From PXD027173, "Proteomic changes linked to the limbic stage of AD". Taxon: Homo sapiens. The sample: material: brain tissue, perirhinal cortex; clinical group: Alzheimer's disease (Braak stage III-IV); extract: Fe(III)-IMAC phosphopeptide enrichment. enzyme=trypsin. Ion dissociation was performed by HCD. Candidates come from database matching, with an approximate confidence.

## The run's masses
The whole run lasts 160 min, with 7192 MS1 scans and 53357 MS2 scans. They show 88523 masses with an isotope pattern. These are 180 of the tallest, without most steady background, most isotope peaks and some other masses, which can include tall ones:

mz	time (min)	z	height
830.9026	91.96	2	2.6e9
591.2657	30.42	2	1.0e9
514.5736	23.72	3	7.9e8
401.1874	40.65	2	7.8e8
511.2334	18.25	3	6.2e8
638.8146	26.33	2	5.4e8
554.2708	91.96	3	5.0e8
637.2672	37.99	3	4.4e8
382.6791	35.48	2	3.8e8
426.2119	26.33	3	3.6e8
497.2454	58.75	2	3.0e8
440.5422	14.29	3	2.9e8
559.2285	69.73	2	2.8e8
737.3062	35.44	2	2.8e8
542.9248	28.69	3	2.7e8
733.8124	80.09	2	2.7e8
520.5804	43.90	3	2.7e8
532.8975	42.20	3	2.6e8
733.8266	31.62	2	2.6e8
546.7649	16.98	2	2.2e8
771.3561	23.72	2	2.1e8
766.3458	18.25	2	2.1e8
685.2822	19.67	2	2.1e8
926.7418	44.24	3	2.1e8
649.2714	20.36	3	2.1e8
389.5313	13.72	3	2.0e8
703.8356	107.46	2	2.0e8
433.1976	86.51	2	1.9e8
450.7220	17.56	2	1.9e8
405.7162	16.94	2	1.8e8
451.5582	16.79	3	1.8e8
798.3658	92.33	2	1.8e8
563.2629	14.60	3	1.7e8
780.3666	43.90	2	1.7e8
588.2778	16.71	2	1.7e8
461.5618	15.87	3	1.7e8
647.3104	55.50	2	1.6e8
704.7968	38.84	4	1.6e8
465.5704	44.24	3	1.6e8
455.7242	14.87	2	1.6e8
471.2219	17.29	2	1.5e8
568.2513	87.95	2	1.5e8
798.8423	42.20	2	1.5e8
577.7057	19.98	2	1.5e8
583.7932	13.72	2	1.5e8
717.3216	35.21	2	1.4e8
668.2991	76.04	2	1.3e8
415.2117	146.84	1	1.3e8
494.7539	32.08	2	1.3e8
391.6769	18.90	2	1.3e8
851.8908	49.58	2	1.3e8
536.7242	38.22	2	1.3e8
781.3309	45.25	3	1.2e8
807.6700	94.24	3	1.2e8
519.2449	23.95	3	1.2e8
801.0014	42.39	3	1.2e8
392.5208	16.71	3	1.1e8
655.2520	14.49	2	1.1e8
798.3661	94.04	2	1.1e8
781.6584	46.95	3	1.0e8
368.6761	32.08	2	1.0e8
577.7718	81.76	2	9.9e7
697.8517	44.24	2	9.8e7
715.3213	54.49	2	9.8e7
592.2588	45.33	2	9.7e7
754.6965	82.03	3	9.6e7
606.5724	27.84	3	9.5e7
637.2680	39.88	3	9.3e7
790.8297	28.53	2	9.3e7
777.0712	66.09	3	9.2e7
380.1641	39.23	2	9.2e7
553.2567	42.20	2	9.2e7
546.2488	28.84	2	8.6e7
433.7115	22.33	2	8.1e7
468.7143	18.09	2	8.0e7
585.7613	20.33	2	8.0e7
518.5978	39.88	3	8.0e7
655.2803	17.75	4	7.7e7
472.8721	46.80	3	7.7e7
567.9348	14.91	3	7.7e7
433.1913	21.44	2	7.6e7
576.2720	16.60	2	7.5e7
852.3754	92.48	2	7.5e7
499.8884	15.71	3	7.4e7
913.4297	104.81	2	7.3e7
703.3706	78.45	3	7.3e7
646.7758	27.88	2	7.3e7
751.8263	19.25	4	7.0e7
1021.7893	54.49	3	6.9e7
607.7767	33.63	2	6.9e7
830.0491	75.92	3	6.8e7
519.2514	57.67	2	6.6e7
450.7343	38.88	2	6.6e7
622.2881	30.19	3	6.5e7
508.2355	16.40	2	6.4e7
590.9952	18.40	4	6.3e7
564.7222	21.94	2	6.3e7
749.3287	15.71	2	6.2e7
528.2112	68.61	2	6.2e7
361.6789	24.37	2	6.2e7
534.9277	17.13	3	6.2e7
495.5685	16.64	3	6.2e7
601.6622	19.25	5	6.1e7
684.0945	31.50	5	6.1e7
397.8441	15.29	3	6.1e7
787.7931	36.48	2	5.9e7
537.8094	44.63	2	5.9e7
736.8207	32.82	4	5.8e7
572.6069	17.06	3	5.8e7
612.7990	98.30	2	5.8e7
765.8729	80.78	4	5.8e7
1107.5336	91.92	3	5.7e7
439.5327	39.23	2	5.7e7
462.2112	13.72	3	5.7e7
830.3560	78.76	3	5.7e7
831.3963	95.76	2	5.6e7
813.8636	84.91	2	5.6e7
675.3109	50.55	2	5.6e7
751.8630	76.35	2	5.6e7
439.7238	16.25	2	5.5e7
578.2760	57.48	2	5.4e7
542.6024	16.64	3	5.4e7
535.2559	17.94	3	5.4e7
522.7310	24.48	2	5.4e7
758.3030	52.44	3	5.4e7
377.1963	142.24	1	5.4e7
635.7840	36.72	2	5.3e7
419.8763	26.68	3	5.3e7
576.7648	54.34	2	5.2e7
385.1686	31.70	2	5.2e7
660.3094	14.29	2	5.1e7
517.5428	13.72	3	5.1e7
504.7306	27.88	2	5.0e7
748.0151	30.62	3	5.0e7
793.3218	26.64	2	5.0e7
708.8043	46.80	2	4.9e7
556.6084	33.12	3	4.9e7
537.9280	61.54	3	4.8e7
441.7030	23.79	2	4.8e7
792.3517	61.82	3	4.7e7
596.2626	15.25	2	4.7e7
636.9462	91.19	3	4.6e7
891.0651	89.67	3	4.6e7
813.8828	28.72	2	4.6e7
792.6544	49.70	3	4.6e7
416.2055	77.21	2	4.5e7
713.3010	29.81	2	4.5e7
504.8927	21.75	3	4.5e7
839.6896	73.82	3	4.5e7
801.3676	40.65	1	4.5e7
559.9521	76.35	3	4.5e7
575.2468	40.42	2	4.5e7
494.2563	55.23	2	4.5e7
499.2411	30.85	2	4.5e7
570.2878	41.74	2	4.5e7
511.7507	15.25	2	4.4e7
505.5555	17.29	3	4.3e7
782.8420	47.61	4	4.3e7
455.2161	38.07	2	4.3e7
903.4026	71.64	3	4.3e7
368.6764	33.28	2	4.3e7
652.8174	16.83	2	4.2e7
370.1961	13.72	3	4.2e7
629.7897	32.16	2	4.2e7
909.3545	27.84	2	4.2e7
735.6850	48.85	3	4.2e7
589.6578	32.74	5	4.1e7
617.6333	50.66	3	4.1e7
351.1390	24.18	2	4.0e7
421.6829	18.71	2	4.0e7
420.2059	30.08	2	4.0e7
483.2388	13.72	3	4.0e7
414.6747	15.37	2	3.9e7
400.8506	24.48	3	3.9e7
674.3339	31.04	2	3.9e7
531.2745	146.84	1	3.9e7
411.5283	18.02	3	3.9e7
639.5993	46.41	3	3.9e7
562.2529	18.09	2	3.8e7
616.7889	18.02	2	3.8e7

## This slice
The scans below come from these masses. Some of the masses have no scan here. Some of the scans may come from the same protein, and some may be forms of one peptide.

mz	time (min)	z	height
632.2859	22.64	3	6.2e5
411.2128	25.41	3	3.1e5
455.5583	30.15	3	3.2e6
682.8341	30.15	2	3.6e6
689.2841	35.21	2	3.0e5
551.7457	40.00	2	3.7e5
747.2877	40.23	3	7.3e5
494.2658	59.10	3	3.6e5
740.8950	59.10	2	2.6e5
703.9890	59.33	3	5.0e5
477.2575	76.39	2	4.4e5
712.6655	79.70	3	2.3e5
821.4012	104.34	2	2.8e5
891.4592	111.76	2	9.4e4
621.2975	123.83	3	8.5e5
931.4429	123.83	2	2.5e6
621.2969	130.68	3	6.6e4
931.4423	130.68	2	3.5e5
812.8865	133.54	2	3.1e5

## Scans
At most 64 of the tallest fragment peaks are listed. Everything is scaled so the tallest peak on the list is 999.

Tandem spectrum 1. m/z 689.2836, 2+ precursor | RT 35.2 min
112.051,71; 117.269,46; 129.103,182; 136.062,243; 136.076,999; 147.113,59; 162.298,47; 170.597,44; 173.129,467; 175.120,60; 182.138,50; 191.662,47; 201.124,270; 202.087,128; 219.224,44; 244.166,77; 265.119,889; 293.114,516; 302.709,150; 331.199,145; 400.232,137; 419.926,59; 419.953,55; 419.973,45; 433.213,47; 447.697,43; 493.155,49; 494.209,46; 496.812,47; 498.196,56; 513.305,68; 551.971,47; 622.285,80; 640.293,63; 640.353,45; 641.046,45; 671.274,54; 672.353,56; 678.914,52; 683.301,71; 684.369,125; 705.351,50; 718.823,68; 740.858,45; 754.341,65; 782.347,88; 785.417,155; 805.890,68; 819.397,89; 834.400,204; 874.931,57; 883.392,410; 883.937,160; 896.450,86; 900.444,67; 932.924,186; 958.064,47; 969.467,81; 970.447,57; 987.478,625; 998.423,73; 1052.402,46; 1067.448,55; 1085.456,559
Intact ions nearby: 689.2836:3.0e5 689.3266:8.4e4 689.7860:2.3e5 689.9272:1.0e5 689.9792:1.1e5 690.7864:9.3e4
Candidate sequences:
- YESDTGNLS[+79.9663]PSK - near certain
Source protein: Isoform 5 of Synaptotagmin-like protein 2 (SYTL2, Q9HCH5-7) (or a close relative)
Ions assigned:
112.051,71 = ?; 117.269,46 = ?; 129.103,182 = y1-18; 136.062,243 = ?; 136.076,999 = imm Y; 147.113,59 = y1; 162.298,47 = ?; 170.597,44 = ?; 173.129,467 = ?; 175.120,60 = ?; 182.138,50 = ?; 191.662,47 = ?; 201.124,270 = ?; 202.087,128 = ?; 219.224,44 = ?; 244.166,77 = ?; 265.119,889 = a2; 293.114,516 = b2; 302.709,150 = ?; 331.199,145 = y3; 400.232,137 = ?; 419.926,59 = ?; 419.953,55 = ?; 419.973,45 = ?; 433.213,47 = ?; 447.697,43 = ?; 493.155,49 = ?; 494.209,46 = ?; 496.812,47 = ?; 498.196,56 = y4; 513.305,68 = y5-98; 551.971,47 = ?; 622.285,80 = ?; 640.293,63 = parent-98^2; 640.353,45 = ?; 641.046,45 = ?; 671.274,54 = ?; 672.353,56 = ?; 678.914,52 = ?; 683.301,71 = ?; 684.369,125 = y7-98; 705.351,50 = ?; 718.823,68 = ?; 740.858,45 = ?; 754.341,65 = ?; 782.347,88 = y7; 785.417,155 = y8-98; 805.890,68 = ?; 819.397,89 = ?; 834.400,204 = ?; 874.931,57 = ?; 883.392,410 = y8; 883.937,160 = ?; 896.450,86 = ?; 900.444,67 = y9-98; 932.924,186 = ?; 958.064,47 = ?; 969.467,81 = ?; 970.447,57 = ?; 987.478,625 = y10-98; 998.423,73 = y9; 1052.402,46 = ?; 1067.448,55 = y10-18; 1085.456,559 = y10

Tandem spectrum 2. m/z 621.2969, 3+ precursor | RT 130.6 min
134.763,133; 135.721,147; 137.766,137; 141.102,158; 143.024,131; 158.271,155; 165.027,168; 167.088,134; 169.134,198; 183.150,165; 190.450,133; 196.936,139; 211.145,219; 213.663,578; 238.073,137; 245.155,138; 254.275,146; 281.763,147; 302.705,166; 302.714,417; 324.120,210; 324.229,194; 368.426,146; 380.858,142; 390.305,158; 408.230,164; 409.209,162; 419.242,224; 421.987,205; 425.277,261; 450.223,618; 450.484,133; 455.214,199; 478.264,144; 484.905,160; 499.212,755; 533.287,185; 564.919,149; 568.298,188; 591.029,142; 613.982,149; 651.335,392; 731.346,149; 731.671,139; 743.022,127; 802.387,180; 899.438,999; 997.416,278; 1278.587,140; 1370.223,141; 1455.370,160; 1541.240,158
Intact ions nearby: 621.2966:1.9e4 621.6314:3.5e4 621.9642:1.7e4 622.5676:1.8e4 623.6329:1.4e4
Candidate sequences:
- EDPLLTPVPAS[+79.9663]ENPFR - very likely
Source protein: Guanine nucleotide-binding protein G(I)/G(S)/G(O) subunit gamma-2 (GNG2, P59768)
Ions assigned:
134.763,133 = ?; 135.721,147 = ?; 137.766,137 = ?; 141.102,158 = ?; 143.024,131 = ?; 158.271,155 = ?; 165.027,168 = ?; 167.088,134 = ?; 169.134,198 = ?; 183.150,165 = ?; 190.450,133 = ?; 196.936,139 = ?; 211.145,219 = ?; 213.663,578 = ?; 238.073,137 = ?; 245.155,138 = ?; 254.275,146 = ?; 281.763,147 = ?; 302.705,166 = ?; 302.714,417 = ?; 324.120,210 = b3-18; 324.229,194 = int(PLL); 368.426,146 = ?; 380.858,142 = ?; 390.305,158 = ?; 408.230,164 = ?; 409.209,162 = ?; 419.242,224 = y3; 421.987,205 = ?; 425.277,261 = int(PLLT); 450.223,618 = y8-98^2; 450.484,133 = ?; 455.214,199 = b4; 478.264,144 = ?; 484.905,160 = ?; 499.212,755 = y8^2; 533.287,185 = y4; 564.919,149 = ?; 568.298,188 = b5; 591.029,142 = ?; 613.982,149 = ?; 651.335,392 = b6-18; 731.346,149 = y6-98; 731.671,139 = ?; 743.022,127 = ?; 802.387,180 = y7-98; 899.438,999 = y8-98; 997.416,278 = y8; 1278.587,140 = ?; 1370.223,141 = ?; 1455.370,160 = ?; 1541.240,158 = ?

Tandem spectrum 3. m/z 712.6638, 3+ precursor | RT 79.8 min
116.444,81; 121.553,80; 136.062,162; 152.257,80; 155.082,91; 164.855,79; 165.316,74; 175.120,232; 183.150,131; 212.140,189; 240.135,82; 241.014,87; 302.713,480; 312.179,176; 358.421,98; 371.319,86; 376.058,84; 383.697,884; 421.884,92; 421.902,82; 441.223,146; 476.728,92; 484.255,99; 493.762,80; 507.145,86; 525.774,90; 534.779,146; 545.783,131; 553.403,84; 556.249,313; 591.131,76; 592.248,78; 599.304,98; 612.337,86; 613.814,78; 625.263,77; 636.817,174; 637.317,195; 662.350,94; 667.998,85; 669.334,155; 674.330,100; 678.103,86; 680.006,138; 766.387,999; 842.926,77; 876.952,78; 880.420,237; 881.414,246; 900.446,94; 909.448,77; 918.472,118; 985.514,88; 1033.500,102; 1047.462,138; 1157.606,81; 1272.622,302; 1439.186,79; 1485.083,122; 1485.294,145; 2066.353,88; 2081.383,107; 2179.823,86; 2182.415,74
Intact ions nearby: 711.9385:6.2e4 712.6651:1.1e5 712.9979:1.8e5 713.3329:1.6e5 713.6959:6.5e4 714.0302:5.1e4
Candidate sequences:
- GS[+79.9663]LDYRPLTTADPIDEHR - likely
- GSLDYRPLT[+79.9663]TADPIDEHR - long shot
- GSLDYRPLTT[+79.9663]ADPIDEHR - long shot
These differ only in where the modification sits.
Source protein: Kinesin-like protein KIF2A (KIF2A, O00139)
Ions assigned (best match):
116.444,81 = ?; 121.553,80 = ?; 136.062,162 = ?; 152.257,80 = ?; 155.082,91 = ?; 164.855,79 = ?; 165.316,74 = ?; 175.120,232 = y1; 183.150,131 = ?; 212.140,189 = ?; 240.135,82 = b3-98; 241.014,87 = ?; 302.713,480 = ?; 312.179,176 = y2; 358.421,98 = ?; 371.319,86 = ?; 376.058,84 = ?; 383.697,884 = y6^2; 421.884,92 = ?; 421.902,82 = ?; 441.223,146 = y3; 476.728,92 = y8^2; 484.255,99 = ?; 493.762,80 = ?; 507.145,86 = ?; 525.774,90 = ?; 534.779,146 = ?; 545.783,131 = ?; 553.403,84 = ?; 556.249,313 = y4; 591.131,76 = ?; 592.248,78 = ?; 599.304,98 = int(PLTTAD); 612.337,86 = ?; 613.814,78 = ?; 625.263,77 = ?; 636.817,174 = b12-98^2; 637.317,195 = b12-98^2 isotope; 662.350,94 = ?; 667.998,85 = ?; 669.334,155 = y5; 674.330,100 = b6-98; 678.103,86 = ?; 680.006,138 = parent-98^3; 766.387,999 = y6; 842.926,77 = ?; 876.952,78 = ?; 880.420,237 = ?; 881.414,246 = y7; 900.446,94 = ?; 909.448,77 = ?; 918.472,118 = ?; 985.514,88 = b9-98; 1033.500,102 = ?; 1047.462,138 = ?; 1157.606,81 = b11-98; 1272.622,302 = b12-98; 1439.186,79 = ?; 1485.083,122 = ?; 1485.294,145 = ?; 2066.353,88 = ?; 2081.383,107 = ?; 2179.823,86 = ?; 2182.415,74 = ?

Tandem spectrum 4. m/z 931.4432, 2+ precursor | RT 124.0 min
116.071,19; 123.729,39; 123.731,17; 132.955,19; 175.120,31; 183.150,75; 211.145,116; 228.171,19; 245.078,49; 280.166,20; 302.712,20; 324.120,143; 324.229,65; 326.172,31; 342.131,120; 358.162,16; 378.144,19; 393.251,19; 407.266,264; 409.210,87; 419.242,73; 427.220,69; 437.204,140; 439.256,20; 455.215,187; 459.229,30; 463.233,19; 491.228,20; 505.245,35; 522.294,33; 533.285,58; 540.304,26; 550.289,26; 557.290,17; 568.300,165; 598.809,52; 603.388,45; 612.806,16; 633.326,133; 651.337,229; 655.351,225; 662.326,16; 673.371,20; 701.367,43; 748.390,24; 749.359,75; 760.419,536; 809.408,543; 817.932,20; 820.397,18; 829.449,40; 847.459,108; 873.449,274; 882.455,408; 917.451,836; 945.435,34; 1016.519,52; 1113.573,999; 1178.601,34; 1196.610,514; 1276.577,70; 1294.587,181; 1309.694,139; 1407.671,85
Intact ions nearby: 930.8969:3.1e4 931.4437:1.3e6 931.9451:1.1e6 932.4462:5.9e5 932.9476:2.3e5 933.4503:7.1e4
Same neutral mass as scan 2, at another charge, but 7 min earlier. A modification may sit on another residue here, which would move the fragments between the two sites. Recurring here: that scan's b4, b5, y3 and y4.
Candidate sequences:
- EDPLLT[+79.9663]PVPASENPFR - near certain
Source protein: Guanine nucleotide-binding protein G(I)/G(S)/G(O) subunit gamma-2 (GNG2, P59768)
Ions assigned:
116.071,19 = ?; 123.729,39 = ?; 123.731,17 = ?; 132.955,19 = ?; 175.120,31 = y1; 183.150,75 = int(PL-28); 211.145,116 = int(PL); 228.171,19 = ?; 245.078,49 = b2; 280.166,20 = ?; 302.712,20 = ?; 324.120,143 = b3-18; 324.229,65 = int(PLL); 326.172,31 = int(DPL); 342.131,120 = b3; 358.162,16 = ?; 378.144,19 = int(T[+79.9663]PV); 393.251,19 = ?; 407.266,264 = ?; 409.210,87 = ?; 419.242,73 = y3; 427.220,69 = a4; 437.204,140 = b4-18; 439.256,20 = int(DPLL); 455.215,187 = b4; 459.229,30 = y8^2; 463.233,19 = ?; 491.228,20 = int(LT[+79.9663]PV); 505.245,35 = int(PLLT[+79.9663]); 522.294,33 = ?; 533.285,58 = y4; 540.304,26 = a5; 550.289,26 = b5-18; 557.290,17 = y10^2; 568.300,165 = b5; 598.809,52 = y11-98^2; 603.388,45 = ?; 612.806,16 = ?; 633.326,133 = ?; 651.337,229 = b6-98; 655.351,225 = y12-98^2; 662.326,16 = y5; 673.371,20 = ?; 701.367,43 = int(PLLT[+79.9663]PV); 748.390,24 = b7-98; 749.359,75 = y6; 760.419,536 = y14-98^2; 809.408,543 = y14^2; 817.932,20 = y15-98^2; 820.397,18 = y7; 829.449,40 = ?; 847.459,108 = b8-98; 873.449,274 = ?; 882.455,408 = parent-98^2; 917.451,836 = y8; 945.435,34 = b8; 1016.519,52 = y9; 1113.573,999 = y10; 1178.601,34 = ?; 1196.610,514 = y11-98; 1276.577,70 = y11-18; 1294.587,181 = y11; 1309.694,139 = y12-98; 1407.671,85 = y12

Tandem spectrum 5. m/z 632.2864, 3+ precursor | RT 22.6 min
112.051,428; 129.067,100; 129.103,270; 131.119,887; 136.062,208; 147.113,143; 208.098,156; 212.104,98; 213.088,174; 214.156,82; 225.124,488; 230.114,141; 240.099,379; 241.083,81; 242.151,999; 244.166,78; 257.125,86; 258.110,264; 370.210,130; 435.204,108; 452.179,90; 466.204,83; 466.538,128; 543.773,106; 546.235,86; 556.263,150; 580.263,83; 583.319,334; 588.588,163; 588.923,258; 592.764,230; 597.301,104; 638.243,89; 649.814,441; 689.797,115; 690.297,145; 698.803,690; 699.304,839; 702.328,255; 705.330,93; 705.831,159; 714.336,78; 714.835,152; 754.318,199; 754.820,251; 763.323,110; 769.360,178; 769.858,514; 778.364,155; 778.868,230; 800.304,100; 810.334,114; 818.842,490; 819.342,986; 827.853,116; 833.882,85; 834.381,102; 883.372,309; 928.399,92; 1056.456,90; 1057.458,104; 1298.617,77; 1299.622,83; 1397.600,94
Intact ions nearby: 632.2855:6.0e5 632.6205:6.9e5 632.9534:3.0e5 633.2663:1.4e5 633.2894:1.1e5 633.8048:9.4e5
Candidate sequences:
- LQQEPDGAGAKS[+79.9663]PTC[+57.0215]QK - toss-up
- LQQEPDGAGAKSPT[+79.9663]C[+57.0215]QK - toss-up
These differ only in where the modification sits.
Source protein: Diacylglycerol kinase zeta (DGKZ, Q13574)
Ions assigned (best match):
112.051,428 = ?; 129.067,100 = ?; 129.103,270 = y1-18; 131.119,887 = ?; 136.062,208 = ?; 147.113,143 = y1; 208.098,156 = ?; 212.104,98 = ?; 213.088,174 = ?; 214.156,82 = a2; 225.124,488 = b2-17; 230.114,141 = ?; 240.099,379 = ?; 241.083,81 = ?; 242.151,999 = b2; 244.166,78 = ?; 257.125,86 = int(GAGA); 258.110,264 = ?; 370.210,130 = b3; 435.204,108 = y3; 452.179,90 = ?; 466.204,83 = ?; 466.538,128 = ?; 543.773,106 = y11-98^2; 546.235,86 = ?; 556.263,150 = ?; 580.263,83 = ?; 583.319,334 = ?; 588.588,163 = ?; 588.923,258 = ?; 592.764,230 = y11^2; 597.301,104 = ?; 638.243,89 = ?; 649.814,441 = y13-98^2; 689.797,115 = y13-18^2; 690.297,145 = y13-18^2 isotope; 698.803,690 = y13^2; 699.304,839 = y13^2 isotope; 702.328,255 = y6-98; 705.330,93 = ?; 705.831,159 = ?; 714.336,78 = y14-98^2; 714.835,152 = ?; 754.318,199 = y14-18^2; 754.820,251 = y14-18^2 isotope; 763.323,110 = y14^2; 769.360,178 = ?; 769.858,514 = ?; 778.364,155 = y15-98^2; 778.868,230 = y15-98^2 isotope; 800.304,100 = y6; 810.334,114 = ?; 818.842,490 = y15-17^2; 819.342,986 = ?; 827.853,116 = ?; 833.882,85 = ?; 834.381,102 = ?; 883.372,309 = ?; 928.399,92 = y7; 1056.456,90 = y9; 1057.458,104 = y9 isotope; 1298.617,77 = y13-98; 1299.622,83 = y13-98 isotope; 1397.600,94 = ?

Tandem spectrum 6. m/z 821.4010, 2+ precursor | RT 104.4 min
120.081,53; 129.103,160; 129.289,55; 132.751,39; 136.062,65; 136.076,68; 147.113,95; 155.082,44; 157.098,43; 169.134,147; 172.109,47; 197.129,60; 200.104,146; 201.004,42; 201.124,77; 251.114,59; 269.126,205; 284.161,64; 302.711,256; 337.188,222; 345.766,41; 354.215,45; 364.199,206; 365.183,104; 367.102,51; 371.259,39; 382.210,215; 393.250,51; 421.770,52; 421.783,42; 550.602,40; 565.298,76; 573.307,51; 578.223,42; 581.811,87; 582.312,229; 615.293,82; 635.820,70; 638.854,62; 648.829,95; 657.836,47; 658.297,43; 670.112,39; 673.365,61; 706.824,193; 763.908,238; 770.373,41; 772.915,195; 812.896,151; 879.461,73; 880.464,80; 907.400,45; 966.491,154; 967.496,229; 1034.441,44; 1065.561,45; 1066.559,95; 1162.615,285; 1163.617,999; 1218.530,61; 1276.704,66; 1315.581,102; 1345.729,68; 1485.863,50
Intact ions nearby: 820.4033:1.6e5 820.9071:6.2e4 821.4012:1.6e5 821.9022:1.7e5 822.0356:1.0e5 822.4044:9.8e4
Candidate sequences:
- QAS[+79.9663]LPVSGSVAGDFVK - near certain
Source protein: Serine/threonine-protein kinase WNK2 (WNK2, Q9Y3S1)
Ions assigned:
120.081,53 = imm F; 129.103,160 = y1-18; 129.289,55 = ?; 132.751,39 = ?; 136.062,65 = ?; 136.076,68 = ?; 147.113,95 = y1; 155.082,44 = ?; 157.098,43 = ?; 169.134,147 = ?; 172.109,47 = a2; 197.129,60 = ?; 200.104,146 = b2; 201.004,42 = ?; 201.124,77 = ?; 251.114,59 = ?; 269.126,205 = b3-98; 284.161,64 = int(PVS); 302.711,256 = ?; 337.188,222 = ?; 345.766,41 = ?; 354.215,45 = ?; 364.199,206 = ?; 365.183,104 = ?; 367.102,51 = b3; 371.259,39 = ?; 382.210,215 = b4-98; 393.250,51 = y3; 421.770,52 = ?; 421.783,42 = ?; 550.602,40 = ?; 565.298,76 = y5; 573.307,51 = ?; 578.223,42 = ?; 581.811,87 = y12^2; 582.312,229 = ?; 615.293,82 = ?; 635.820,70 = ?; 638.854,62 = ?; 648.829,95 = ?; 657.836,47 = ?; 658.297,43 = b6-18; 670.112,39 = ?; 673.365,61 = ?; 706.824,193 = ?; 763.908,238 = ?; 770.373,41 = ?; 772.915,195 = ?; 812.896,151 = ?; 879.461,73 = y9; 880.464,80 = y9 isotope; 907.400,45 = b9; 966.491,154 = y10; 967.496,229 = ?; 1034.441,44 = ?; 1065.561,45 = y11; 1066.559,95 = ?; 1162.615,285 = y12; 1163.617,999 = ?; 1218.530,61 = ?; 1276.704,66 = ?; 1315.581,102 = ?; 1345.729,68 = ?; 1485.863,50 = ?

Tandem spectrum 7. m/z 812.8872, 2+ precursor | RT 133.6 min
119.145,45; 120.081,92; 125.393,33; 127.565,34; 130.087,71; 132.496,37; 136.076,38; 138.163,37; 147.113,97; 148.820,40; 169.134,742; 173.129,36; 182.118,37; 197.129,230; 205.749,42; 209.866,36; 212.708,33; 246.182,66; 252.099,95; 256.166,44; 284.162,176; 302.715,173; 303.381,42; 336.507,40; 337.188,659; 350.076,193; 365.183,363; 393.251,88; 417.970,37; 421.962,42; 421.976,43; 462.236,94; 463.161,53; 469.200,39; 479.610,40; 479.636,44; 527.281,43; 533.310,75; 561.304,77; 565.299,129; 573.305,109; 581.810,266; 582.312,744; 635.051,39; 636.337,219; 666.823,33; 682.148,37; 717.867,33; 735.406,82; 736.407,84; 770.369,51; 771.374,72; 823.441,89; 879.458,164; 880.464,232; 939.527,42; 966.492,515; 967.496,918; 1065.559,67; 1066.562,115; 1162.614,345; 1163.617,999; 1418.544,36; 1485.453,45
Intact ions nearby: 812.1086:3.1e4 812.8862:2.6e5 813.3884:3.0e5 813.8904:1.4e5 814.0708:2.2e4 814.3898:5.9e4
Relative to scan 6, the neutral mass is about 17.03 Da lighter. Recurring here: that scan's y1, y3, y5, y9, y10, y11, y12 and y12^2. Shifted by that mass: that scan's b3 to 350.076.
Candidate sequences:
- [-17.0265]-QAS[+79.9663]LPVSGSVAGDFVK - near certain
Source protein: Serine/threonine-protein kinase WNK2 (WNK2, Q9Y3S1)
Ions assigned:
119.145,45 = ?; 120.081,92 = imm F; 125.393,33 = ?; 127.565,34 = ?; 130.087,71 = y1-17; 132.496,37 = ?; 136.076,38 = ?; 138.163,37 = ?; 147.113,97 = y1; 148.820,40 = ?; 169.134,742 = ?; 173.129,36 = ?; 182.118,37 = ?; 197.129,230 = ?; 205.749,42 = ?; 209.866,36 = ?; 212.708,33 = ?; 246.182,66 = y2; 252.099,95 = b3-98; 256.166,44 = ?; 284.162,176 = int(PVS); 302.715,173 = ?; 303.381,42 = ?; 336.507,40 = ?; 337.188,659 = ?; 350.076,193 = b3; 365.183,363 = b4-98; 393.251,88 = y3; 417.970,37 = ?; 421.962,42 = ?; 421.976,43 = ?; 462.236,94 = b5-98; 463.161,53 = b4; 469.200,39 = ?; 479.610,40 = ?; 479.636,44 = ?; 527.281,43 = int(PVSGSV); 533.310,75 = ?; 561.304,77 = b6-98; 565.299,129 = y5; 573.305,109 = ?; 581.810,266 = y12^2; 582.312,744 = ?; 635.051,39 = ?; 636.337,219 = y6; 666.823,33 = ?; 682.148,37 = ?; 717.867,33 = ?; 735.406,82 = y7; 736.407,84 = ?; 770.369,51 = ?; 771.374,72 = ?; 823.441,89 = ?; 879.458,164 = y9; 880.464,232 = ?; 939.527,42 = ?; 966.492,515 = y10; 967.496,918 = ?; 1065.559,67 = y11; 1066.562,115 = ?; 1162.614,345 = y12; 1163.617,999 = ?; 1418.544,36 = ?; 1485.453,45 = ?

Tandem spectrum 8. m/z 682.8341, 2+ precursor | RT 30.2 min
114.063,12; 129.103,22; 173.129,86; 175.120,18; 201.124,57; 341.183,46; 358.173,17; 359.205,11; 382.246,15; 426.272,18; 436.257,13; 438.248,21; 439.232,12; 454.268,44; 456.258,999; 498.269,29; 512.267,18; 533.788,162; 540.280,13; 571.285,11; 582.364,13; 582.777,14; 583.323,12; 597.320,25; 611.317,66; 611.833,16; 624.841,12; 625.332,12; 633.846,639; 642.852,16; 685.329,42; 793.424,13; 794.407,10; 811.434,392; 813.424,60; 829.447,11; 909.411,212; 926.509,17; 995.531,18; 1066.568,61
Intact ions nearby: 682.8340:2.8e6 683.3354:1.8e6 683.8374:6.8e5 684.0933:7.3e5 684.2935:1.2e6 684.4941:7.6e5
Candidate sequences:
- TVAS[+79.9663]IKNDPPSR - near certain
Source protein: Kinesin-like protein KIF2A (KIF2A, O00139)
Ions assigned:
114.063,12 = ?; 129.103,22 = ?; 173.129,86 = a2; 175.120,18 = y1; 201.124,57 = b2; 341.183,46 = b4-98; 358.173,17 = int(KND); 359.205,11 = y3; 382.246,15 = ?; 426.272,18 = ?; 436.257,13 = ?; 438.248,21 = y4-18; 439.232,12 = y4-17; 454.268,44 = b5-98; 456.258,999 = y4; 498.269,29 = y9-98^2; 512.267,18 = ?; 533.788,162 = y10-98^2; 540.280,13 = ?; 571.285,11 = y5; 582.364,13 = b6-98; 582.777,14 = y10^2; 583.323,12 = y11-98^2; 597.320,25 = ?; 611.317,66 = ?; 611.833,16 = ?; 624.841,12 = ?; 625.332,12 = ?; 633.846,639 = parent-98^2; 642.852,16 = ?; 685.329,42 = y6; 793.424,13 = ?; 794.407,10 = ?; 811.434,392 = b8-98; 813.424,60 = y7; 829.447,11 = ?; 909.411,212 = b8; 926.509,17 = y8; 995.531,18 = y9-98; 1066.568,61 = y10-98

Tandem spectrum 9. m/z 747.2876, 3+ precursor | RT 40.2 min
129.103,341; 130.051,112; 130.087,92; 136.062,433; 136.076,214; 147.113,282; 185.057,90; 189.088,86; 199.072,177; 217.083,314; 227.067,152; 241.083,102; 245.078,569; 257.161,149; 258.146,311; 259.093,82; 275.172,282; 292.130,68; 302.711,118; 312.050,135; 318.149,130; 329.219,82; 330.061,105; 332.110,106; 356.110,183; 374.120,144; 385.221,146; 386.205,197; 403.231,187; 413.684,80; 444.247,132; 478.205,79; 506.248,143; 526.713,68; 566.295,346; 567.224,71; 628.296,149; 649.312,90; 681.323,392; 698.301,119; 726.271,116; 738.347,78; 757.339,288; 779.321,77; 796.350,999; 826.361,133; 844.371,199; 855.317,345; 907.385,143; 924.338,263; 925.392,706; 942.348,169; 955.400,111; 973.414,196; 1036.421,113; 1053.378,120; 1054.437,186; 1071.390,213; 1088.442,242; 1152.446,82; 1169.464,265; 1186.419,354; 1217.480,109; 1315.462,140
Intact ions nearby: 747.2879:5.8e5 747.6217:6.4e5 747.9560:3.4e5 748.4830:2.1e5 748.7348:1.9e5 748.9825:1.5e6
Candidate sequences:
- KSLDS[+79.9663]DESEDEEDDYQQK - near certain
Source protein: 28 kDa heat- and acid-stable phosphoprotein (PDAP1, Q13442)
Ions assigned:
129.103,341 = y1-18; 130.051,112 = ?; 130.087,92 = y1-17; 136.062,433 = ?; 136.076,214 = imm Y; 147.113,282 = y1; 185.057,90 = ?; 189.088,86 = int(ES-28); 199.072,177 = int(ES-18); 217.083,314 = int(ES); 227.067,152 = int(DE-18); 241.083,102 = int(EE-18); 245.078,569 = int(DE); 257.161,149 = y2-18; 258.146,311 = y2-17; 259.093,82 = int(EE); 275.172,282 = y2; 292.130,68 = int(YQ); 302.711,118 = ?; 312.050,135 = ?; 318.149,130 = ?; 329.219,82 = b3; 330.061,105 = ?; 332.110,106 = int(DES); 356.110,183 = int(EDE-18); 374.120,144 = int(EDE); 385.221,146 = y3-18; 386.205,197 = y3-17; 403.231,187 = y3; 413.684,80 = ?; 444.247,132 = b4; 478.205,79 = ?; 506.248,143 = ?; 526.713,68 = ?; 566.295,346 = y4; 567.224,71 = ?; 628.296,149 = b6-98; 649.312,90 = ?; 681.323,392 = y5; 698.301,119 = ?; 726.271,116 = b6; 738.347,78 = ?; 757.339,288 = b7-98; 779.321,77 = y6-17; 796.350,999 = y6; 826.361,133 = ?; 844.371,199 = b8-98; 855.317,345 = b7; 907.385,143 = y7-18; 924.338,263 = b8-18; 925.392,706 = y7; 942.348,169 = b8; 955.400,111 = ?; 973.414,196 = b9-98; 1036.421,113 = y8-18; 1053.378,120 = b9-18; 1054.437,186 = y8; 1071.390,213 = b9; 1088.442,242 = b10-98; 1152.446,82 = y9-17; 1169.464,265 = y9; 1186.419,354 = b10; 1217.480,109 = b11-98; 1315.462,140 = b11

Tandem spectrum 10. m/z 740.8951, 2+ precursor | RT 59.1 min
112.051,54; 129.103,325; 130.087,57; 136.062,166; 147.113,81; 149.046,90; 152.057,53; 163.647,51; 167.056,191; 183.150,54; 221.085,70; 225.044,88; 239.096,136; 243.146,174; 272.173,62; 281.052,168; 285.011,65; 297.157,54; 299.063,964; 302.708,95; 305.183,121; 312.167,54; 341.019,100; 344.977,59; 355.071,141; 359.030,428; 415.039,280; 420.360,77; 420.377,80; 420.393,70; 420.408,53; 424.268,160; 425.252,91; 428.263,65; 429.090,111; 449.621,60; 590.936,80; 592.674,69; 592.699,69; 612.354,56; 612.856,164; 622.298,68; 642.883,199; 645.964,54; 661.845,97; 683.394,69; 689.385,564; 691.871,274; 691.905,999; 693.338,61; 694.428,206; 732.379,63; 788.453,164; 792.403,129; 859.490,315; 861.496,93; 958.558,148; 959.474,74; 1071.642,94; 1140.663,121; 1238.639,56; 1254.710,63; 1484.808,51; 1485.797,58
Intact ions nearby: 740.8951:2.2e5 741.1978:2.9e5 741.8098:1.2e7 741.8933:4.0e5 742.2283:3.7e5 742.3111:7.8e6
Candidate sequences:
- KNS[+79.9663]LVAVPSTVSAK - near certain
Source protein: Isoform 4 of Serine/threonine-protein phosphatase 2A 56 kDa regulatory subunit gamma isoform (PPP2R5C, Q13362-4)
Ions assigned:
112.051,54 = ?; 129.103,325 = y1-18; 130.087,57 = y1-17; 136.062,166 = ?; 147.113,81 = y1; 149.046,90 = ?; 152.057,53 = ?; 163.647,51 = ?; 167.056,191 = ?; 183.150,54 = ?; 221.085,70 = ?; 225.044,88 = ?; 239.096,136 = ?; 243.146,174 = b2; 272.173,62 = ?; 281.052,168 = ?; 285.011,65 = ?; 297.157,54 = ?; 299.063,964 = ?; 302.708,95 = ?; 305.183,121 = y3; 312.167,54 = b3-98; 341.019,100 = ?; 344.977,59 = ?; 355.071,141 = ?; 359.030,428 = ?; 415.039,280 = ?; 420.360,77 = ?; 420.377,80 = ?; 420.393,70 = ?; 420.408,53 = ?; 424.268,160 = ?; 425.252,91 = b4-98; 428.263,65 = ?; 429.090,111 = ?; 449.621,60 = ?; 590.936,80 = ?; 592.674,69 = ?; 592.699,69 = ?; 612.354,56 = ?; 612.856,164 = ?; 622.298,68 = b5; 642.883,199 = ?; 645.964,54 = ?; 661.845,97 = ?; 683.394,69 = ?; 689.385,564 = y7; 691.871,274 = ?; 691.905,999 = parent-98^2; 693.338,61 = b6; 694.428,206 = b7-98; 732.379,63 = parent-17^2; 788.453,164 = y8; 792.403,129 = b7; 859.490,315 = y9; 861.496,93 = ?; 958.558,148 = y10; 959.474,74 = ?; 1071.642,94 = y11; 1140.663,121 = y12-98; 1238.639,56 = y12; 1254.710,63 = y13-98; 1484.808,51 = ?; 1485.797,58 = ?

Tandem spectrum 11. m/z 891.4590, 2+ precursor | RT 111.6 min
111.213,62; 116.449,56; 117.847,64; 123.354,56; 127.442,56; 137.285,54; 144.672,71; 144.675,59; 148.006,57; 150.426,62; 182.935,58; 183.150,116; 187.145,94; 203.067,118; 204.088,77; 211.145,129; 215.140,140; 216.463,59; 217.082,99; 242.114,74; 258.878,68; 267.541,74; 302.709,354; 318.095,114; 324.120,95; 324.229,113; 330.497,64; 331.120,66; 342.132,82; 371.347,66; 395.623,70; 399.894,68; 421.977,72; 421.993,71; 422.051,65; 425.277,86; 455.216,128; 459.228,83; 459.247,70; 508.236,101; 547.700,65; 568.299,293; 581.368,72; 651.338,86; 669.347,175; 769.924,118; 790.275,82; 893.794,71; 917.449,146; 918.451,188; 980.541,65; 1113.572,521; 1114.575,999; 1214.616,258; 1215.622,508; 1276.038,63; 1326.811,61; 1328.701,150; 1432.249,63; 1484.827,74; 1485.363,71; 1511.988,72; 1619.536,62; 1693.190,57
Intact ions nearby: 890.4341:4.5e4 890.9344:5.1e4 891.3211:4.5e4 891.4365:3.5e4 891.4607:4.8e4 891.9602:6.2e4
Compared with scan 2, this peptide measures about 79.97 Da lighter. The peaks in common include scan 2's b4 and b5. Moved by the same mass, divided by the ion's charge: scan 2's y8 to 917.449, y8^2 to 459.228.
Candidate sequences:
- EDPLLTPVPASENPFR - very likely
Source protein: Guanine nucleotide-binding protein G(I)/G(S)/G(O) subunit gamma-2 (GNG2, P59768)
Ions assigned:
111.213,62 = ?; 116.449,56 = ?; 117.847,64 = ?; 123.354,56 = ?; 127.442,56 = ?; 137.285,54 = ?; 144.672,71 = ?; 144.675,59 = ?; 148.006,57 = ?; 150.426,62 = ?; 182.935,58 = ?; 183.150,116 = ?; 187.145,94 = ?; 203.067,118 = ?; 204.088,77 = ?; 211.145,129 = ?; 215.140,140 = ?; 216.463,59 = ?; 217.082,99 = a2; 242.114,74 = ?; 258.878,68 = ?; 267.541,74 = ?; 302.709,354 = ?; 318.095,114 = ?; 324.120,95 = b3-18; 324.229,113 = int(PLL); 330.497,64 = ?; 331.120,66 = ?; 342.132,82 = b3; 371.347,66 = ?; 395.623,70 = ?; 399.894,68 = ?; 421.977,72 = ?; 421.993,71 = ?; 422.051,65 = ?; 425.277,86 = int(PLLT); 455.216,128 = b4; 459.228,83 = y8^2; 459.247,70 = ?; 508.236,101 = ?; 547.700,65 = ?; 568.299,293 = b5; 581.368,72 = ?; 651.338,86 = b6-18; 669.347,175 = b6; 769.924,118 = ?; 790.275,82 = ?; 893.794,71 = ?; 917.449,146 = y8; 918.451,188 = ?; 980.541,65 = ?; 1113.572,521 = y10; 1114.575,999 = ?; 1214.616,258 = y11; 1215.622,508 = ?; 1276.038,63 = ?; 1326.811,61 = ?; 1328.701,150 = ?; 1432.249,63 = ?; 1484.827,74 = ?; 1485.363,71 = ?; 1511.988,72 = ?; 1619.536,62 = ?; 1693.190,57 = ?

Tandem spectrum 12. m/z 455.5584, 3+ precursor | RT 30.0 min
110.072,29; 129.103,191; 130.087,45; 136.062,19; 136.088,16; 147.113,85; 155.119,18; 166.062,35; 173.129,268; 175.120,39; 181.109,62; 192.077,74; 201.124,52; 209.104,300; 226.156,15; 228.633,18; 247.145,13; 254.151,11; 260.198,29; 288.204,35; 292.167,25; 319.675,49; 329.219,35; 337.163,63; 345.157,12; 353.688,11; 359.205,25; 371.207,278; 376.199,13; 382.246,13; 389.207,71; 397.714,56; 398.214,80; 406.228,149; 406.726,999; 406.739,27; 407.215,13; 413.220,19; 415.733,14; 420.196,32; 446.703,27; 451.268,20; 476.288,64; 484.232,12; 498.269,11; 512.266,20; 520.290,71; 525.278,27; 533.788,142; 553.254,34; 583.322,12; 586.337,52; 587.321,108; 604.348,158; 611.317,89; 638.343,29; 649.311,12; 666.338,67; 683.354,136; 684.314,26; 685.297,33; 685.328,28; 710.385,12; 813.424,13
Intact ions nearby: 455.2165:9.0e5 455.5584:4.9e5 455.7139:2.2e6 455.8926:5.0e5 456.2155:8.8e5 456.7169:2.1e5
Same neutral mass as scan 8, in a different charge state and at about the same time. The peaks in common include that scan's b2, y1, y3, y6 and y7.
Candidate sequences:
- TVAS[+79.9663]IKNDPPSR - near certain
Source protein: Kinesin-like protein KIF2A (KIF2A, O00139)
Ions assigned:
110.072,29 = ?; 129.103,191 = ?; 130.087,45 = ?; 136.062,19 = ?; 136.088,16 = ?; 147.113,85 = ?; 155.119,18 = ?; 166.062,35 = ?; 173.129,268 = a2; 175.120,39 = y1; 181.109,62 = ?; 192.077,74 = ?; 201.124,52 = b2; 209.104,300 = ?; 226.156,15 = ?; 228.633,18 = y4^2; 247.145,13 = ?; 254.151,11 = b3-18; 260.198,29 = ?; 288.204,35 = ?; 292.167,25 = ?; 319.675,49 = ?; 329.219,35 = ?; 337.163,63 = ?; 345.157,12 = ?; 353.688,11 = ?; 359.205,25 = y3; 371.207,278 = ?; 376.199,13 = ?; 382.246,13 = ?; 389.207,71 = ?; 397.714,56 = ?; 398.214,80 = y7-18^2; 406.228,149 = ?; 406.726,999 = ?; 406.739,27 = ?; 407.215,13 = y7^2; 413.220,19 = ?; 415.733,14 = ?; 420.196,32 = ?; 446.703,27 = ?; 451.268,20 = ?; 476.288,64 = ?; 484.232,12 = ?; 498.269,11 = y9-98^2; 512.266,20 = ?; 520.290,71 = ?; 525.278,27 = ?; 533.788,142 = y10-98^2; 553.254,34 = ?; 583.322,12 = y11-98^2; 586.337,52 = ?; 587.321,108 = ?; 604.348,158 = ?; 611.317,89 = ?; 638.343,29 = ?; 649.311,12 = ?; 666.338,67 = ?; 683.354,136 = ?; 684.314,26 = ?; 685.297,33 = ?; 685.328,28 = y6; 710.385,12 = ?; 813.424,13 = y7

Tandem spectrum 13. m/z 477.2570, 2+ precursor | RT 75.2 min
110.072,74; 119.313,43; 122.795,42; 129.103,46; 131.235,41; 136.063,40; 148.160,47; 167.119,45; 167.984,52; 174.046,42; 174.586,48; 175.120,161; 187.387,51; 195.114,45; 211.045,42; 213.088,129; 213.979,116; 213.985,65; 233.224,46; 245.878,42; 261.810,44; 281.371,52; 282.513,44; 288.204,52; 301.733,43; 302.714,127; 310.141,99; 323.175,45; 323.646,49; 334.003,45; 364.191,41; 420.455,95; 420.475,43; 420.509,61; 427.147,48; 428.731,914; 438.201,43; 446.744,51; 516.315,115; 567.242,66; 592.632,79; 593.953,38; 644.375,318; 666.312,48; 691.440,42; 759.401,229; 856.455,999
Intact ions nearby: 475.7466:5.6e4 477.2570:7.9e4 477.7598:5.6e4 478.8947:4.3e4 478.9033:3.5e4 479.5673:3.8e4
Candidate sequences:
- PPDQEVIR - near certain
Source protein: Isoform Beta-II of Protein kinase C beta type (PRKCB, P05771-2)
Ions assigned:
110.072,74 = ?; 119.313,43 = ?; 122.795,42 = ?; 129.103,46 = ?; 131.235,41 = ?; 136.063,40 = ?; 148.160,47 = ?; 167.119,45 = a2; 167.984,52 = ?; 174.046,42 = ?; 174.586,48 = ?; 175.120,161 = y1; 187.387,51 = ?; 195.114,45 = b2; 211.045,42 = ?; 213.088,129 = int(PD); 213.979,116 = ?; 213.985,65 = ?; 233.224,46 = ?; 245.878,42 = ?; 261.810,44 = ?; 281.371,52 = ?; 282.513,44 = ?; 288.204,52 = y2; 301.733,43 = ?; 302.714,127 = ?; 310.141,99 = b3; 323.175,45 = ?; 323.646,49 = ?; 334.003,45 = ?; 364.191,41 = ?; 420.455,95 = ?; 420.475,43 = ?; 420.509,61 = ?; 427.147,48 = ?; 428.731,914 = y7^2; 438.201,43 = b4; 446.744,51 = ?; 516.315,115 = y4; 567.242,66 = b5; 592.632,79 = ?; 593.953,38 = ?; 644.375,318 = y5; 666.312,48 = b6; 691.440,42 = ?; 759.401,229 = y6; 856.455,999 = y7

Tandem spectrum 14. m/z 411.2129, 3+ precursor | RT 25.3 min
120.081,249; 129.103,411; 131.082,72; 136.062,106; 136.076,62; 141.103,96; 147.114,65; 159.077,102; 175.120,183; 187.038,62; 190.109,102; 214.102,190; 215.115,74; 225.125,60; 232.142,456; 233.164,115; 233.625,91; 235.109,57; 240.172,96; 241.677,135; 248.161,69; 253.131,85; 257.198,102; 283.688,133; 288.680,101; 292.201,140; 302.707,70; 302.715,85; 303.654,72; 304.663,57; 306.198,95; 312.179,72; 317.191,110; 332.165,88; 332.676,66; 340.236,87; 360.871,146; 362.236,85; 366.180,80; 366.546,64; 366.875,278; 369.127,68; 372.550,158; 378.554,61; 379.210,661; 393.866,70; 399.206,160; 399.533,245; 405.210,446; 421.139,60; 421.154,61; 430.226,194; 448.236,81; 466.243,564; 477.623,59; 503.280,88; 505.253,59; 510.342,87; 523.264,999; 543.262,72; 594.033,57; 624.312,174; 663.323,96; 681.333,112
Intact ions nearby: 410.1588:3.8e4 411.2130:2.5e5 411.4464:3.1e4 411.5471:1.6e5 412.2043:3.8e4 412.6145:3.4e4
Candidate sequences:
- KKT[+79.9663]LGTGSFGR - near certain
Source protein: cAMP-dependent protein kinase catalytic subunit beta (PRKACB, P22694)
Ions assigned:
120.081,249 = imm F; 129.103,411 = b2^2; 131.082,72 = int(GT-28); 136.062,106 = ?; 136.076,62 = ?; 141.103,96 = ?; 147.114,65 = ?; 159.077,102 = int(GT); 175.120,183 = y1; 187.038,62 = ?; 190.109,102 = y3^2; 214.102,190 = ?; 215.115,74 = y2-17; 225.125,60 = ?; 232.142,456 = y2; 233.164,115 = ?; 233.625,91 = y4^2; 235.109,57 = int(SF); 240.172,96 = b2-17; 241.677,135 = ?; 248.161,69 = ?; 253.131,85 = y5-18^2; 257.198,102 = b2; 283.688,133 = ?; 288.680,101 = ?; 292.201,140 = ?; 302.707,70 = ?; 302.715,85 = ?; 303.654,72 = y6-18^2; 304.663,57 = b5^2; 306.198,95 = b6-98^2; 312.179,72 = ?; 317.191,110 = ?; 332.165,88 = y7-18^2; 332.676,66 = ?; 340.236,87 = b3-98; 360.871,146 = ?; 362.236,85 = ?; 366.180,80 = ?; 366.546,64 = ?; 366.875,278 = ?; 369.127,68 = ?; 372.550,158 = ?; 378.554,61 = parent-98^3; 379.210,661 = y3; 393.866,70 = ?; 399.206,160 = ?; 399.533,245 = ?; 405.210,446 = parent-18^3; 421.139,60 = ?; 421.154,61 = ?; 430.226,194 = ?; 448.236,81 = y4-18; 466.243,564 = y4; 477.623,59 = ?; 503.280,88 = y10-98^2; 505.253,59 = y5-18; 510.342,87 = b5-98; 523.264,999 = y5; 543.262,72 = y10-18^2; 594.033,57 = ?; 624.312,174 = y6; 663.323,96 = y7-18; 681.333,112 = y7

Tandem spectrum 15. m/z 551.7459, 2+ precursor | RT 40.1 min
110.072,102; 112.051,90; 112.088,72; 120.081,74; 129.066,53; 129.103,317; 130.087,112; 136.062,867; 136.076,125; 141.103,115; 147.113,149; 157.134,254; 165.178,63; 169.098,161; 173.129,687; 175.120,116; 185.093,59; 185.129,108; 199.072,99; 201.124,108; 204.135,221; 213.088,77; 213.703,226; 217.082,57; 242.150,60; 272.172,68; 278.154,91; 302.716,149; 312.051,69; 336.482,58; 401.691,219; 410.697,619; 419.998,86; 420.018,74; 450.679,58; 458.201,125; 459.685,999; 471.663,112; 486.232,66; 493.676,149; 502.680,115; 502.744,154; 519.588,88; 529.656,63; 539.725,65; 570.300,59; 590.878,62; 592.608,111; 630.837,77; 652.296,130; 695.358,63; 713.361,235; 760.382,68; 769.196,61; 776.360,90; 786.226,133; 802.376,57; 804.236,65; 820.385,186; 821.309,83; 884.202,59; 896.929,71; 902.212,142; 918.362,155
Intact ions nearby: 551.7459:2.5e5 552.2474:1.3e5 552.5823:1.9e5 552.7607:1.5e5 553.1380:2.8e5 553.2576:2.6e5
Candidate sequences:
- LAPATS[+79.9663]YDGK - toss-up
- LAPAT[+79.9663]SYDGK - long shot
These differ only in where the modification sits.
Source protein: FHF complex subunit HOOK-interacting protein 2B (FHIP2B, Q86V87)
Ions assigned (best match):
110.072,102 = ?; 112.051,90 = ?; 112.088,72 = ?; 120.081,74 = ?; 129.066,53 = ?; 129.103,317 = y1-18; 130.087,112 = y1-17; 136.062,867 = ?; 136.076,125 = imm Y; 141.103,115 = ?; 147.113,149 = y1; 157.134,254 = a2; 165.178,63 = ?; 169.098,161 = ?; 173.129,687 = ?; 175.120,116 = ?; 185.093,59 = ?; 185.129,108 = b2; 199.072,99 = ?; 201.124,108 = ?; 204.135,221 = y2; 213.088,77 = ?; 213.703,226 = ?; 217.082,57 = ?; 242.150,60 = ?; 272.172,68 = ?; 278.154,91 = ?; 302.716,149 = ?; 312.051,69 = ?; 336.482,58 = ?; 401.691,219 = ?; 410.697,619 = y8-98^2; 419.998,86 = ?; 420.018,74 = ?; 450.679,58 = y8-18^2; 458.201,125 = ?; 459.685,999 = y8^2; 471.663,112 = ?; 486.232,66 = ?; 493.676,149 = ?; 502.680,115 = ?; 502.744,154 = ?; 519.588,88 = ?; 529.656,63 = ?; 539.725,65 = ?; 570.300,59 = ?; 590.878,62 = ?; 592.608,111 = ?; 630.837,77 = ?; 652.296,130 = y6-98; 695.358,63 = ?; 713.361,235 = ?; 760.382,68 = ?; 769.196,61 = ?; 776.360,90 = ?; 786.226,133 = ?; 802.376,57 = ?; 804.236,65 = ?; 820.385,186 = y8-98; 821.309,83 = y7; 884.202,59 = ?; 896.929,71 = ?; 902.212,142 = ?; 918.362,155 = y8

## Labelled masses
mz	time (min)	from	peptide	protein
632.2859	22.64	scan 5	LQQEPDGAGAKS[+79.9663]PTC[+57.0215]QK (site uncertain)	DGKZ
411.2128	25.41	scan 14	KKT[+79.9663]LGTGSFGR	PRKACB
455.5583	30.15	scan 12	TVAS[+79.9663]IKNDPPSR	KIF2A
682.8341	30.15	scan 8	TVAS[+79.9663]IKNDPPSR	KIF2A
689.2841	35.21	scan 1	YESDTGNLS[+79.9663]PSK	SYTL2 (or a close relative)
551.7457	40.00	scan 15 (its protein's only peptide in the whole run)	LAPATS[+79.9663]YDGK (site uncertain)	FHIP2B (rests on one peptide)
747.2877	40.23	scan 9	KSLDS[+79.9663]DESEDEEDDYQQK	PDAP1
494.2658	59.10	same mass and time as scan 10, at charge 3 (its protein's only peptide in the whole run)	KNS[+79.9663]LVAVPSTVSAK	PPP2R5C (rests on one peptide)
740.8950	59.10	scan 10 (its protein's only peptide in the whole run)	KNS[+79.9663]LVAVPSTVSAK	PPP2R5C (rests on one peptide)
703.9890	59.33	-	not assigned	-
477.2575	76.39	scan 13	PPDQEVIR	PRKCB
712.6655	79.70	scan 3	GS[+79.9663]LDYRPLTTADPIDEHR (site uncertain)	KIF2A
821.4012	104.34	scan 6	QAS[+79.9663]LPVSGSVAGDFVK	WNK2
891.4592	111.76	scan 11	EDPLLTPVPASENPFR	GNG2
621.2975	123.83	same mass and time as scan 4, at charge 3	EDPLLT[+79.9663]PVPASENPFR	GNG2
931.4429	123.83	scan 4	EDPLLT[+79.9663]PVPASENPFR	GNG2
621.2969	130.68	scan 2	EDPLLTPVPAS[+79.9663]ENPFR	GNG2
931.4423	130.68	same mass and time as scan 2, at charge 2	EDPLLTPVPAS[+79.9663]ENPFR	GNG2
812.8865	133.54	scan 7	[-17.0265]-QAS[+79.9663]LPVSGSVAGDFVK	WNK2

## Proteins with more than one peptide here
- Scans 3, 8 and 12: 2 peptides of Kinesin-like protein KIF2A (KIF2A, O00139). These scans cover residues 97-108 and 206-223 of its 706 residues.